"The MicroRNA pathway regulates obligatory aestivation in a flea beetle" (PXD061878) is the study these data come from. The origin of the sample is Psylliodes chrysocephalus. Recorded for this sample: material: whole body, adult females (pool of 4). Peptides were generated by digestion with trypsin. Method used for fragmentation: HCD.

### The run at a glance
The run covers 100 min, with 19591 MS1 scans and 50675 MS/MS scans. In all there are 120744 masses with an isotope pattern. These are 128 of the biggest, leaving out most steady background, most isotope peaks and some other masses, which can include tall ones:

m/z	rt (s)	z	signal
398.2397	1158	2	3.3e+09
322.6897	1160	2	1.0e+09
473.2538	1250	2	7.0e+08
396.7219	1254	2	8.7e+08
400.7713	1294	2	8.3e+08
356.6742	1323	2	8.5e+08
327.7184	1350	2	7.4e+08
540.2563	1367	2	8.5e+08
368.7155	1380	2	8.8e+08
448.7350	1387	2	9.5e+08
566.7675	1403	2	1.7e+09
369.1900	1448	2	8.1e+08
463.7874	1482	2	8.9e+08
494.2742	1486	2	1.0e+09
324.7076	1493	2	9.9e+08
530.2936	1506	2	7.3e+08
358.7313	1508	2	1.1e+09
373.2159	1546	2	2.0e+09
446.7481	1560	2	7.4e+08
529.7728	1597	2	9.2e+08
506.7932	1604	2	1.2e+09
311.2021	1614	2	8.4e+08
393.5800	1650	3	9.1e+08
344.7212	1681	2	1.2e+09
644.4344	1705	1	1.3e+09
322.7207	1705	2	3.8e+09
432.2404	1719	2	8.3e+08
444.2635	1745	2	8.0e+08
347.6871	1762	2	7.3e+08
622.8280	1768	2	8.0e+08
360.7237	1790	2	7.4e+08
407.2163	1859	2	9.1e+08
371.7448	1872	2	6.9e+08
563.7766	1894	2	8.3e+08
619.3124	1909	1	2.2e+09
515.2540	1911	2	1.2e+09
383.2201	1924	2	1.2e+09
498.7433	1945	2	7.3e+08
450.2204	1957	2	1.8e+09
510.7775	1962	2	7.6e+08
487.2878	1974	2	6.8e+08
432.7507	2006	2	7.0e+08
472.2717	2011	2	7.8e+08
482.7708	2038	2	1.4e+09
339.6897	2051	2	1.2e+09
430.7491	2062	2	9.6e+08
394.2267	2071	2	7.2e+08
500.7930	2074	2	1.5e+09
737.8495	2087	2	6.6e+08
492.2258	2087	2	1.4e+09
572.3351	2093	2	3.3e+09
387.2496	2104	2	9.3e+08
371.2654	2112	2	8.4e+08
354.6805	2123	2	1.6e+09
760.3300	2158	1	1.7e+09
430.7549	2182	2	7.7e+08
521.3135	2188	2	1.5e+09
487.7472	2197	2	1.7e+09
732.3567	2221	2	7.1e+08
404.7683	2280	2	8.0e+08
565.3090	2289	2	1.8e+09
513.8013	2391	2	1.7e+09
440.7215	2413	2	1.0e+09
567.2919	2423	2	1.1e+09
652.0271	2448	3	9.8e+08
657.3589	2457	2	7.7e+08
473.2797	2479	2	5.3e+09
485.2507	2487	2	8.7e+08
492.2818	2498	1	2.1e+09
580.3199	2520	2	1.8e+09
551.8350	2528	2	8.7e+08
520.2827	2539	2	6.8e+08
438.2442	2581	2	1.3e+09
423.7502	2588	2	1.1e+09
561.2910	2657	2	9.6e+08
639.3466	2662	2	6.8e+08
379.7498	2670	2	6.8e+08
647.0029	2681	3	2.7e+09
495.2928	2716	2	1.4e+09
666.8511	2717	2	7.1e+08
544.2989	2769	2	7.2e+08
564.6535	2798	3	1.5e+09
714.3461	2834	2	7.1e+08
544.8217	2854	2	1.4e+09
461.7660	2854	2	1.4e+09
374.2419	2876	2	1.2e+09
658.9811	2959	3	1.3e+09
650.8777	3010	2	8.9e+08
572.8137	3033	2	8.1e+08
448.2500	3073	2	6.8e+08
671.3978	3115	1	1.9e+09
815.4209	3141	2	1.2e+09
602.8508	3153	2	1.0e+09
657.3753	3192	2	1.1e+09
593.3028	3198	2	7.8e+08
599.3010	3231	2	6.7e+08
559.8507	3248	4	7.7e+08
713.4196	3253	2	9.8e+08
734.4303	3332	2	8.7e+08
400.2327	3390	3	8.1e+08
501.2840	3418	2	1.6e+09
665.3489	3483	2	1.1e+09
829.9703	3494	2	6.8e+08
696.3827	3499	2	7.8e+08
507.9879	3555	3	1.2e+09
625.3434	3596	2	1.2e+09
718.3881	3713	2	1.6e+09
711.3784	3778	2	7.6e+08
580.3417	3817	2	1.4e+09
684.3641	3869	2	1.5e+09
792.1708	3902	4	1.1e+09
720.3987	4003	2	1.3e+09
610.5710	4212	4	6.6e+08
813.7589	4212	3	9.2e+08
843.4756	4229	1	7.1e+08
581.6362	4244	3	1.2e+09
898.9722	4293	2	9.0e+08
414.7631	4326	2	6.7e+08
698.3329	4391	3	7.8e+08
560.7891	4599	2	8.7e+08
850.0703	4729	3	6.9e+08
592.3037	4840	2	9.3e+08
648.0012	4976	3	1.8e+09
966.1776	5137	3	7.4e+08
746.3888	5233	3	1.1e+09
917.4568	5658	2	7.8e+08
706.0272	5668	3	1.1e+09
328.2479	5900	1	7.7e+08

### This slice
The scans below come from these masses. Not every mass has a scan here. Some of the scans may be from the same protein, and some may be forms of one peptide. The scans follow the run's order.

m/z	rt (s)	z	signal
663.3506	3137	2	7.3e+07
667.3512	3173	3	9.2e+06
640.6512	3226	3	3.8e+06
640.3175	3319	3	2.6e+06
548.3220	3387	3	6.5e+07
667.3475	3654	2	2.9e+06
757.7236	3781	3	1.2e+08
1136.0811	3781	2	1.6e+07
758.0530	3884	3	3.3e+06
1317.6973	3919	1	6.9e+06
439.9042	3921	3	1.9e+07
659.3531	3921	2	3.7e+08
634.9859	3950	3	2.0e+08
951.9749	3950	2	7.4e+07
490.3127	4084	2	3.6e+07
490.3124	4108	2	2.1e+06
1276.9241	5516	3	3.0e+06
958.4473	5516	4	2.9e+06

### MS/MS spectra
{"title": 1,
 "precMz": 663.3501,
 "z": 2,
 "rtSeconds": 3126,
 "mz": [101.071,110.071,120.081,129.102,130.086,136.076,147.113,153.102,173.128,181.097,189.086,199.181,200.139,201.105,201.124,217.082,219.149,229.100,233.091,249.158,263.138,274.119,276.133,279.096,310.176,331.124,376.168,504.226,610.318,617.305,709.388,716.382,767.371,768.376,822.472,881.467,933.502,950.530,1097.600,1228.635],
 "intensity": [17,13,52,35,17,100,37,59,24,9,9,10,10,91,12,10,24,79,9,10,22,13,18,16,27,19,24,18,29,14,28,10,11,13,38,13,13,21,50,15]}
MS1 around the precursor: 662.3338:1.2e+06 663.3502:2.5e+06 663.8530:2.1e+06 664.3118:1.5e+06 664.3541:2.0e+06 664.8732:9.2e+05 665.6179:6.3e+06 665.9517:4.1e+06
Putative peptide: PMFQLVSNVYK
Confidence in the match: confident, 99%
Peak assignments:
ion	m/z
y1	147.113
y2	310.176
y5	610.318
y6	709.388
y7	822.472
y8	950.530
y9	1097.600
y10	1228.635
b2	229.100
b3	376.168
b4	504.226
b5	617.305
b6	716.382
y1-H2O	129.102
y1-NH3	130.086
y8-NH3	933.502
a2	201.105
internal VY	263.138
internal FQ	276.133
Q immonium	101.071
F immonium	120.081
Y immonium	136.076

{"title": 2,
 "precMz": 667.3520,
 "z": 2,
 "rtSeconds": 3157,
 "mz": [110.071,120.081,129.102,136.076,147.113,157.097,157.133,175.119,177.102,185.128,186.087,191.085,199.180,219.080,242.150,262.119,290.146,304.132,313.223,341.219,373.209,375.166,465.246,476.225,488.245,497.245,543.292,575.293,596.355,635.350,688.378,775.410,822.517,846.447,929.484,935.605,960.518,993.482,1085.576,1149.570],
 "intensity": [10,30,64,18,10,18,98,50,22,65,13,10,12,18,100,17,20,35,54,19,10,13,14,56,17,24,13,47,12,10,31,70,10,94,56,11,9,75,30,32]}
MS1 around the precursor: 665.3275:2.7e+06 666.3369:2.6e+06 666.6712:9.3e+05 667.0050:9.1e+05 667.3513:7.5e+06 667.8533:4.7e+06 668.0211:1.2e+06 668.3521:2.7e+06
Putative peptide: ALGVM[+15.9949]ASLVWDR
Confidence in the match: confident, 99%
Peak assignments:
ion	m/z
y1	175.119
y2	290.146
y3	476.225
y4	575.293
y5	688.378
y6	775.410
y7	846.447
y8	993.482
y8(2+)	497.245
y10	1149.570
b2	185.128
b3	242.150
b4	341.219
y8-CH4SO	929.484
y8-CH4SO(2+)	465.246
y10-CH4SO	1085.576
a2	157.133
a4	313.223
parent-CH4SO(2+)	635.350
internal GV-CO	129.102
internal GV	157.097
internal M[+15.9949]A-CO	191.085
internal M[+15.9949]A	219.080
internal GVM[+15.9949]	304.132

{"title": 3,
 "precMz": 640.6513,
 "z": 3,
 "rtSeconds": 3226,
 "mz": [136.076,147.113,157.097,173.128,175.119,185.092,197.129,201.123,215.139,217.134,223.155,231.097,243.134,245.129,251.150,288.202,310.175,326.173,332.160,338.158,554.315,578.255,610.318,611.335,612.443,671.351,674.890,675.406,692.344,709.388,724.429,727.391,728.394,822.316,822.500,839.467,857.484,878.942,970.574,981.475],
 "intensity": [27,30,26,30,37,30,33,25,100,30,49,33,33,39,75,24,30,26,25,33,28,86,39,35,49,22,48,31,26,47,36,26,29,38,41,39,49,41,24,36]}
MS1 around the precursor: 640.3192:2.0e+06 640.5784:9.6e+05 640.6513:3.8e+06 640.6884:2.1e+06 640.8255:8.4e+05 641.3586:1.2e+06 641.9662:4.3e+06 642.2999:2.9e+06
Putative peptide: HLPDDPM[+15.9949]FQLVSNVYK via the M+1 peak
Confidence in the match: probable, 90%
Peak assignments:
ion	m/z
y1	147.113
y2	310.175
y5	610.318
y6	709.388
y11(2+)	671.351
b2	251.150
b5	578.255
b6(2+)	338.158
a2	223.155
internal LPD	326.173
Y immonium	136.076

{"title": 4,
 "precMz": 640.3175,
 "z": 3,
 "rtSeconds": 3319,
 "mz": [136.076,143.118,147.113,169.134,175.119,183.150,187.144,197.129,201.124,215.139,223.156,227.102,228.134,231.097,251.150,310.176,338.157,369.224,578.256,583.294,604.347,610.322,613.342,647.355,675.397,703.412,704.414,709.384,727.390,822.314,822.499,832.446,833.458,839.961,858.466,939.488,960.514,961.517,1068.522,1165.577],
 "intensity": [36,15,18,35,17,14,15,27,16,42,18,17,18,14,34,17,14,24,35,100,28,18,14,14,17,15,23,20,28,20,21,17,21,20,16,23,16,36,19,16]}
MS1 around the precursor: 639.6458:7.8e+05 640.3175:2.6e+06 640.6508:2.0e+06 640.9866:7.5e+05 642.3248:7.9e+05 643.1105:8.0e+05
Relative to scan 1, this peptide measures about 593.25 Da heavier. Recurring here: that scan's y1, y2, y5 and y6.
Putative peptide: HLPDDPM[+15.9949]FQLVSNVYK
Confidence in the match: probable, 90%
Peak assignments:
ion	m/z
y1	147.113
y2	310.176
y5	610.322
y6	709.384
b2	251.150
b5	578.256
b6(2+)	338.157
a2	223.156
Y immonium	136.076

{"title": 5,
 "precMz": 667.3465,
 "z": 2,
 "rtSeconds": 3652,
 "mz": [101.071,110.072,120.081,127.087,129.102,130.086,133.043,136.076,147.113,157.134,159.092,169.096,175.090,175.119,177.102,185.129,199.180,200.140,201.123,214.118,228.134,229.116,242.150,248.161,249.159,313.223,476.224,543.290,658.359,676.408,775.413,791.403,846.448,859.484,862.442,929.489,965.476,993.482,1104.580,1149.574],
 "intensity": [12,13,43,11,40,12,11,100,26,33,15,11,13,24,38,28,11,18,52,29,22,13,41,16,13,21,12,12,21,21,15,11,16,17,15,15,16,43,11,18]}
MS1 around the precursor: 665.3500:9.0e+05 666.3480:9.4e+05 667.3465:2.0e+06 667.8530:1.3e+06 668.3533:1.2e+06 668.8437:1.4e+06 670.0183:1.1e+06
The same precursor as scan 2, but 8 min later. Shared peaks include that scan's b2, b3, y1, y3, y6, y7, y8 and y10.
Putative peptide: ALGVM[+15.9949]ASLVWDR
Confidence in the match: probable, 90%
Peak assignments:
ion	m/z
y1	175.119
y3	476.224
y6	775.413
y7	846.448
y8	993.482
y10	1149.574
b2	185.129
b3	242.150
y8-CH4SO	929.489
a2	157.134
W immonium	159.092

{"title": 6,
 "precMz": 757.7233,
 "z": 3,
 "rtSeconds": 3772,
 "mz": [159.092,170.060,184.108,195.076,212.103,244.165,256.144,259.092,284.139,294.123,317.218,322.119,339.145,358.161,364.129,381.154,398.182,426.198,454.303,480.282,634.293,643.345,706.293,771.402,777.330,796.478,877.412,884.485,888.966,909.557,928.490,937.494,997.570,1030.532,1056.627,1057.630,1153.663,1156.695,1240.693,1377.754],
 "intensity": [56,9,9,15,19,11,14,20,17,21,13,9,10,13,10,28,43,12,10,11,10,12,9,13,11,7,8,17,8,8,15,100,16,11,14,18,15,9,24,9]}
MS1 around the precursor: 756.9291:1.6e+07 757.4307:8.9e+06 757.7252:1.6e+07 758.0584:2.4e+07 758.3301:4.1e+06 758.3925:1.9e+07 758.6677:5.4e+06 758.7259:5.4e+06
Putative peptide: NPWPNVDAHSGVLLQYYGLK
Confidence in the match: confident, 99%
Peak assignments:
ion	m/z
y3	317.218
y4	480.282
y5	643.345
y6	771.402
y7	884.485
y8	997.570
y10	1153.663
y11	1240.693
y12	1377.754
y16(2+)	888.966
y17(2+)	937.494
y18(2+)	1030.532
b2	212.103
b3	398.182
y17-H2O(2+)	928.490
b2-NH3	195.076
b3-NH3	381.154
a2	184.108
internal PW-CO	256.144
internal PW	284.139
internal PNVD	426.198
internal VLLQ	454.303
internal PNVDAH	634.293
W immonium	159.092

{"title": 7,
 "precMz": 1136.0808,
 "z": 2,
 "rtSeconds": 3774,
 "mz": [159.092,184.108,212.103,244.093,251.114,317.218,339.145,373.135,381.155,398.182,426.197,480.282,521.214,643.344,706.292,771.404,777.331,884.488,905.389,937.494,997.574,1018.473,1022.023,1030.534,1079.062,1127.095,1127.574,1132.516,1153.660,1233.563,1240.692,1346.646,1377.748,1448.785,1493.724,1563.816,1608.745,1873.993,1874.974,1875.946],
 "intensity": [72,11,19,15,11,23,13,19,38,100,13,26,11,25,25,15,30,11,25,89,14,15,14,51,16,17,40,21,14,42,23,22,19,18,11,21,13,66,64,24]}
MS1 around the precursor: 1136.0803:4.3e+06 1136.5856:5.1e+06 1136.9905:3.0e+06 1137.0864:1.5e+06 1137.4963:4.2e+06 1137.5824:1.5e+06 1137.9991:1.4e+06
The same neutral mass as scan 6, in a different charge state and at about the same time. Recurring here: scan 6's y6, y7, y8, y10, y11, y12, y17(2+) and y18(2+).
Putative peptide: NPWPNVDAHSGVLLQYYGLK
Confidence in the match: confident, 99%
Peak assignments:
ion	m/z
y3	317.218
y4	480.282
y5	643.344
y6	771.404
y7	884.488
y8	997.574
y10	1153.660
y11	1240.692
y12	1377.748
y13	1448.785
y14	1563.816
y17	1873.993
y17(2+)	937.494
y18(2+)	1030.534
y19(2+)	1079.062
b2	212.103
b3	398.182
y18-NH3(2+)	1022.023
b3-NH3	381.155
a2	184.108
parent-NH3(2+)	1127.574
internal PNVD	426.197
W immonium	159.092
Probably mixed in: NEEYEDFLTNLQAGGAGEC[+57.0215]R, charge 2, m/z 1136.99; its peaks: b2 244.093, b3 373.135, y4 521.214, y7 706.292, y8 777.331, y9 905.389, y10 1018.473, y11 1132.516, y12 1233.563, y13 1346.646, y14 1493.724, y15 1608.745

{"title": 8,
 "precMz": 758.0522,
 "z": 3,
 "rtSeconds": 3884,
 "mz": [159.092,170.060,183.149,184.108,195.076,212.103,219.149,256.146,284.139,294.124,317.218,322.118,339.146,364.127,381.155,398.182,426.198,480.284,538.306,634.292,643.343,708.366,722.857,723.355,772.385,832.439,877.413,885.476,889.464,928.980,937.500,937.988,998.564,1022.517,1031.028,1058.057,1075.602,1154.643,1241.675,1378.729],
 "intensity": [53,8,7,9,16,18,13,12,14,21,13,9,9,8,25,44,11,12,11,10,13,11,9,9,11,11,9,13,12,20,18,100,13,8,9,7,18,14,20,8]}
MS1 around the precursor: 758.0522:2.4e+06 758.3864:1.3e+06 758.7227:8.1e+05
Relative to scan 6, this peptide measures about 0.99 Da heavier. The peaks in common include that scan's b2, b3, y3, y4 and y5. Moved by the same mass: that scan's y6 to 772.385, y7 to 885.476, y8 to 998.564, y10 to 1154.643, y11 to 1241.675.
Putative peptide: NPWPNVDAHSGVLLQ[+0.9840]YYGLK
Confidence in the match: confident, 99%
Peak assignments:
ion	m/z
y3	317.218
y4	480.284
y5	643.343
y6	772.385
y7	885.476
y8	998.564
y10	1154.643
y11	1241.675
y12	1378.729
y15(2+)	832.439
y16(2+)	889.464
y17(2+)	937.988
y18(2+)	1031.028
b2	212.103
b3	398.182
y17-H2O(2+)	928.980
y18-NH3(2+)	1022.517
b2-NH3	195.076
b3-NH3	381.155
a2	184.108
internal PW-CO	256.146
internal PW	284.139
internal PNVD	426.198
internal PNVDAH	634.292
W immonium	159.092

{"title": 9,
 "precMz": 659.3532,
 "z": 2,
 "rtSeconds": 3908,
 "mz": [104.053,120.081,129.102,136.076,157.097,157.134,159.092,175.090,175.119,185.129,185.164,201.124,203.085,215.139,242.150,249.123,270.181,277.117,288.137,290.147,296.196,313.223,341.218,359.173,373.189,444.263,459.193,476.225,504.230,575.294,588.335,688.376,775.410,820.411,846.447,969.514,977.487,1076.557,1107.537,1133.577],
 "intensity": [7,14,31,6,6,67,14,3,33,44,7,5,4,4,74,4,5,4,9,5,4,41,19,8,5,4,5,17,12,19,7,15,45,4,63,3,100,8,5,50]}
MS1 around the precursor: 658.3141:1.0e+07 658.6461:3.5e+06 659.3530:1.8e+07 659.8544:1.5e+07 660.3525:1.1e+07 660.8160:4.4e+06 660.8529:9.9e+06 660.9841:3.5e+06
Against scan 5, this peptide measures about 15.99 Da lighter. The peaks in common include that scan's b2, b3, y1, y3, y6 and y7. Moved by the same mass: that scan's y8 to 977.487, y10 to 1133.577.
Putative peptide: ALGVMASLVWDR
Confidence in the match: confident, 99%
Peak assignments:
ion	m/z
y1	175.119
y2	290.147
y3	476.225
y4	575.294
y5	688.376
y6	775.410
y7	846.447
y8	977.487
y9	1076.557
y10	1133.577
b2	185.129
b3	242.150
b4	341.218
a2	157.134
a4	313.223
internal GV-CO	129.102
internal GV	157.097
internal MA-CO	175.090
internal SL	201.124
internal MA	203.085
internal LGV	270.181
internal GVM	288.137
internal GVMA	359.173
M immonium	104.053
W immonium	159.092

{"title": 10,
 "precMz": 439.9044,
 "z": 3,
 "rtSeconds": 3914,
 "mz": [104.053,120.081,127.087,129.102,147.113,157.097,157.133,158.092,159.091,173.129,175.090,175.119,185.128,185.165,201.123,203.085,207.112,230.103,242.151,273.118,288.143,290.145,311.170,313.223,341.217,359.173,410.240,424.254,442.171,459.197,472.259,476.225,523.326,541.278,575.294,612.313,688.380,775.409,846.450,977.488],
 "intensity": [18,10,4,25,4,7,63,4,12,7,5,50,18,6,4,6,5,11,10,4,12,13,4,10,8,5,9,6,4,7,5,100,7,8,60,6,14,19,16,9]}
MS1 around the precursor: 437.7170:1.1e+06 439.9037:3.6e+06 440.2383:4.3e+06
Same neutral mass as scan 9, at another charge and at about the same time. The peaks in common include that scan's y1, y2, y3, y4, y5, y6, y7 and y8.
Putative peptide: ALGVMASLVWDR
Confidence in the match: confident, 99%
Peak assignments:
ion	m/z
y1	175.119
y2	290.145
y3	476.225
y4	575.294
y5	688.380
y6	775.409
y7	846.450
y8	977.488
b2	185.128
b3	242.151
b4	341.217
b5	472.259
y1-NH3	158.092
y2-NH3	273.118
y3-NH3	459.197
y3-NH3(2+)	230.103
b7-H2O	612.313
a2	157.133
a4	313.223
internal GV-CO	129.102
internal GV	157.097
internal SL-CO	173.129
internal MA-CO	175.090
internal SL	201.123
internal MA	203.085
internal GVMA	359.173
M immonium	104.053
W immonium	159.091

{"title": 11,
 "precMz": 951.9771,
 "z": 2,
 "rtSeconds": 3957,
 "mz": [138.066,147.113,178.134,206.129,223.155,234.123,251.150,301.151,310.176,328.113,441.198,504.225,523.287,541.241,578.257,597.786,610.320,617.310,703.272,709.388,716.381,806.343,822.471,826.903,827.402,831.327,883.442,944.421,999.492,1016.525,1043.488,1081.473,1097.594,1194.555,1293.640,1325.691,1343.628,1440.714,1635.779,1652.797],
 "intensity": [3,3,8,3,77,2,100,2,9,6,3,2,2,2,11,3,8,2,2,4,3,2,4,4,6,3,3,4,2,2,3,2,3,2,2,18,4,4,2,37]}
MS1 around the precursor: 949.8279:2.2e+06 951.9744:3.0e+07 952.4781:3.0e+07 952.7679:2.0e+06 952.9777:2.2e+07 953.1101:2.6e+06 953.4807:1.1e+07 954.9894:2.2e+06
Compared with scan 4, this peptide measures about 15.99 Da lighter. Recurring here: scan 4's b2, b5, y1, y2, y5 and y6.
Putative peptide: HLPDDPMFQLVSNVYK
Confidence in the match: confident, 99%
Peak assignments:
ion	m/z
y1	147.113
y2	310.176
y4	523.287
y5	610.320
y6	709.388
y7	822.471
y9	1097.594
y11	1325.691
y12	1440.714
y14	1652.797
y14(2+)	826.903
y15(2+)	883.442
b2	251.150
b5	578.257
b7	806.343
b9	1081.473
b9(2+)	541.241
b10	1194.555
b10(2+)	597.786
y14-NH3	1635.779
a2	223.155
internal VSN	301.151
internal PDD	328.113
internal LPDD	441.198
internal PMFQ	504.225
internal PMFQL	617.310
internal PDDPMF	703.272
internal PMFQLV	716.381
y14(2+) isotope	827.402

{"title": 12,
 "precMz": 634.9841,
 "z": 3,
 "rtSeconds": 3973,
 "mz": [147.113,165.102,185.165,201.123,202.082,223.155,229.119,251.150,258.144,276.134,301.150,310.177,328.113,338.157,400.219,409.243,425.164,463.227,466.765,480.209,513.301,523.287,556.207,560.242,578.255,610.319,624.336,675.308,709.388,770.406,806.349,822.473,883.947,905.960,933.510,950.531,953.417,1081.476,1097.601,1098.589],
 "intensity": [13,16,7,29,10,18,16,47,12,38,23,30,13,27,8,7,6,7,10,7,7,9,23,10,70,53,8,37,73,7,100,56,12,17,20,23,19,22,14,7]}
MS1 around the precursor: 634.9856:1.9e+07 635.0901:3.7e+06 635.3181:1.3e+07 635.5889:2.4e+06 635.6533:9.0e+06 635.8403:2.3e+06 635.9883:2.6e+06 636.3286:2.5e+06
The same neutral mass as scan 11, at another charge and at about the same time. Recurring here: that scan's b9, y1, y2, y4, y5, y6, y7 and y9.
Putative peptide: HLPDDPMFQLVSNVYK
Confidence in the match: confident, 99%
Peak assignments:
ion	m/z
y1	147.113
y2	310.177
y3	409.243
y4	523.287
y5	610.319
y6	709.388
y7	822.473
y8	950.531
y9	1097.601
b2	251.150
b4	463.227
b5	578.255
b6	675.308
b6(2+)	338.157
b7	806.349
b8	953.417
b9	1081.476
y8-NH3	933.510
y8-H2O(2+)	466.765
b5-H2O	560.242
a2	223.155
internal SN	202.082
internal FQ	276.134
internal VSN	301.150
internal PDD	328.113
internal VSNV	400.219
internal PDDP	425.164
internal PDDPM	556.207

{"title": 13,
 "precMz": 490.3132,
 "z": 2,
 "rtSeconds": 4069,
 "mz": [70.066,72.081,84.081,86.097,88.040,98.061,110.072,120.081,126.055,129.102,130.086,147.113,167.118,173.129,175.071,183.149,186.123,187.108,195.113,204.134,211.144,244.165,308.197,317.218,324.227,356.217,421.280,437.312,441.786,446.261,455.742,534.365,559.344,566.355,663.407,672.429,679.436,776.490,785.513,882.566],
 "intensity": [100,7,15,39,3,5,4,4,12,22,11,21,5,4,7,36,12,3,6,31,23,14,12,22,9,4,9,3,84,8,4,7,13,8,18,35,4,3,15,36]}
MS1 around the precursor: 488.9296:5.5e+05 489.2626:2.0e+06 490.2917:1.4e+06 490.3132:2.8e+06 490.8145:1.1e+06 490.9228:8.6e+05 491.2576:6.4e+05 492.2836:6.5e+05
Putative peptide: PPILLELGK
Confidence in the match: confident, 99%
Peak assignments:
ion	m/z
y1	147.113
y2	204.134
y3	317.218
y4	446.261
y5	559.344
y6	672.429
y7	785.513
y8	882.566
y8(2+)	441.786
b2	195.113
b3	308.197
b4	421.280
b5	534.365
b6	663.407
b7	776.490
y1-H2O	129.102
y1-NH3	130.086
y2-H2O	186.123
y2-NH3	187.108
a2	167.118
internal PI-CO	183.149
internal PI	211.144
internal PIL	324.227
internal LLE	356.217
internal PILL	437.312
internal PILLE	566.355
internal PILLEL	679.436
P immonium	70.066
K-NH3 immonium	84.081
L/I immonium	86.097

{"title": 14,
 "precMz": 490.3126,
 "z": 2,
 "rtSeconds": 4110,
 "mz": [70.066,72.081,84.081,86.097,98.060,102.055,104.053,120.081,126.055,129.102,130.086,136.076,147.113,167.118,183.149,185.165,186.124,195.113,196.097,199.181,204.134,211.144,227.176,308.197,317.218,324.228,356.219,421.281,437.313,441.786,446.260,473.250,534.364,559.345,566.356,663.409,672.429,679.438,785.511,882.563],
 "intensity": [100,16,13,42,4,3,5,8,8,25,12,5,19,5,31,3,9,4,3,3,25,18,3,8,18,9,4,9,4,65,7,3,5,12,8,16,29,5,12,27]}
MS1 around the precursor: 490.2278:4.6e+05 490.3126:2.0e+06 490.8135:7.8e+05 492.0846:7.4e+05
Same precursor as scan 13. Shared peaks include scan 13's y2, y3, y4, y5, y6, y7, y8 and y8(2+).
Putative peptide: PPILLELGK
Confidence in the match: confident, 99%
Peak assignments:
ion	m/z
y1	147.113
y2	204.134
y3	317.218
y4	446.260
y5	559.345
y6	672.429
y7	785.511
y8	882.563
y8(2+)	441.786
b2	195.113
b3	308.197
b4	421.281
b5	534.364
b6	663.409
y1-H2O	129.102
y1-NH3	130.086
y2-H2O	186.124
a2	167.118
internal PI-CO	183.149
internal IL-CO	199.181
internal PI	211.144
internal IL	227.176
internal PIL	324.228
internal LLE	356.219
internal PILL	437.313
internal PILLE	566.356
internal PILLEL	679.438
P immonium	70.066
K-NH3 immonium	84.081
L/I immonium	86.097
E immonium	102.055

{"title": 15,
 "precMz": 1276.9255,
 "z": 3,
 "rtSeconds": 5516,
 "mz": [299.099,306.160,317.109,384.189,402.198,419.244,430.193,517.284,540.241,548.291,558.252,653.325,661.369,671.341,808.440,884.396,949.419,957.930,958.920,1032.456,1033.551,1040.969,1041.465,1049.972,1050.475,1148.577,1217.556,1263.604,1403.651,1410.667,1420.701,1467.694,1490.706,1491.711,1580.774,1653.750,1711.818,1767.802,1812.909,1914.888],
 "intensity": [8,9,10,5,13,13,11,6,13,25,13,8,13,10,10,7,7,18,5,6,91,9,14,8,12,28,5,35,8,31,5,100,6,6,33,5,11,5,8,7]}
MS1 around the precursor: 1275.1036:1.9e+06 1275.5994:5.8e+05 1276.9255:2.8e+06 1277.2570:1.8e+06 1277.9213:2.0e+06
Putative peptide: DGSGIGAIDTSKDWSYNFTTMLGFDDPQFIELMR via the M+1 peak
Confidence in the match: confident, 99%
Peak assignments:
ion	m/z
y2	306.160
y3	419.244
y4	548.291
y5	661.369
y6	808.440
y8	1033.551
y8(2+)	517.284
y9	1148.577
y10	1263.604
y11	1410.667
y12	1467.694
y13	1580.774
y14	1711.818
b4	317.109
b5	430.193
b7	558.252
b8	671.341
b13	1217.556
b14	1403.651
b16	1653.750
b17	1767.802
b17(2+)	884.396
b18(2+)	957.930
b4-H2O	299.099
b7-H2O	540.241
b8-H2O	653.325
b18-NH3(2+)	949.419
b20-H2O(2+)	1049.972
b20-NH3(2+)	1050.475
a5	402.198

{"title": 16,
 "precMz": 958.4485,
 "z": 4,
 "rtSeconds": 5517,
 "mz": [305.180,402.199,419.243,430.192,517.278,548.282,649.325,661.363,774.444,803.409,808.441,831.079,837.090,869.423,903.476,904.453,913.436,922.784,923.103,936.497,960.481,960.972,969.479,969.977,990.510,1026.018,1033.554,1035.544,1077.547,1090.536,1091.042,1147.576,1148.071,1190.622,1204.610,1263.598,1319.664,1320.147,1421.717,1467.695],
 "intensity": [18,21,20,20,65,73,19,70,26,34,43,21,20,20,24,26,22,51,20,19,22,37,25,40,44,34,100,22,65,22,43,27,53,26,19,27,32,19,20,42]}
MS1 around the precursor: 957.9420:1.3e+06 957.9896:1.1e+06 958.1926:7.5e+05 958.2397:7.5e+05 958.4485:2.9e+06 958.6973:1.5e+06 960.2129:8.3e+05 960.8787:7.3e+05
Putative peptide: DGSGIGAIDTSKDWSYNFTTMLGFDDPQFIELMR via the M+3 peak
Confidence in the match: probable, 85%
Peak assignments:
ion	m/z
y3	419.243
y4	548.282
y5	661.363
y6	808.441
y7	936.497
y8	1033.554
y8(2+)	517.278
y10	1263.598
y12	1467.695
b5	430.192
a5	402.199

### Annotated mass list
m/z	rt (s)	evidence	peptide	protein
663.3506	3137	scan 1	PMFQLVSNVYK	Citrate synthase (A0A9P0CYN4)
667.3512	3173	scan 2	ALGVM[+15.9949]ASLVWDR	Citrate synthase (A0A9P0CYN4)
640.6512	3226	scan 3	HLPDDPM[+15.9949]FQLVSNVYK via the M+1 peak	Citrate synthase (A0A9P0CYN4)
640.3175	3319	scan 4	HLPDDPM[+15.9949]FQLVSNVYK	Citrate synthase (A0A9P0CYN4)
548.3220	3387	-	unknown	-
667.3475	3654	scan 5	ALGVM[+15.9949]ASLVWDR	Citrate synthase (A0A9P0CYN4)
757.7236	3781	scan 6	NPWPNVDAHSGVLLQYYGLK	Citrate synthase (A0A9P0CYN4)
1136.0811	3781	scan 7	NPWPNVDAHSGVLLQYYGLK	Citrate synthase (A0A9P0CYN4)
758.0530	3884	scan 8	NPWPNVDAHSGVLLQ[+0.9840]YYGLK	Citrate synthase (A0A9P0CYN4)
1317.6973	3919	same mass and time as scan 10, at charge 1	ALGVMASLVWDR	Citrate synthase (A0A9P0CYN4)
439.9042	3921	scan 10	ALGVMASLVWDR	Citrate synthase (A0A9P0CYN4)
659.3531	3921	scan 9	ALGVMASLVWDR	Citrate synthase (A0A9P0CYN4)
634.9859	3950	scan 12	HLPDDPMFQLVSNVYK	Citrate synthase (A0A9P0CYN4)
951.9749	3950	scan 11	HLPDDPMFQLVSNVYK	Citrate synthase (A0A9P0CYN4)
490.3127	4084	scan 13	PPILLELGK	Citrate synthase (A0A9P0CYN4)
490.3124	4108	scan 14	PPILLELGK	Citrate synthase (A0A9P0CYN4)
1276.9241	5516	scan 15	DGSGIGAIDTSKDWSYNFTTMLGFDDPQFIELMR via the M+1 peak	Citrate synthase (A0A9P0CYN4)
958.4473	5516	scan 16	DGSGIGAIDTSKDWSYNFTTMLGFDDPQFIELMR via the M+3 peak	Citrate synthase (A0A9P0CYN4)

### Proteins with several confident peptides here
- Scans 1, 2, 3, 4, 5, 6, 7, 8, 9, 10, 11, 12, 13, 14, 15 and 16: 6 peptides of Citrate synthase (PSYICH_LOCUS8557, A0A9P0CYN4). These scans cover residues 226-259, 370-385, 388-396, 399-418 and 432-443 of its 467 residues.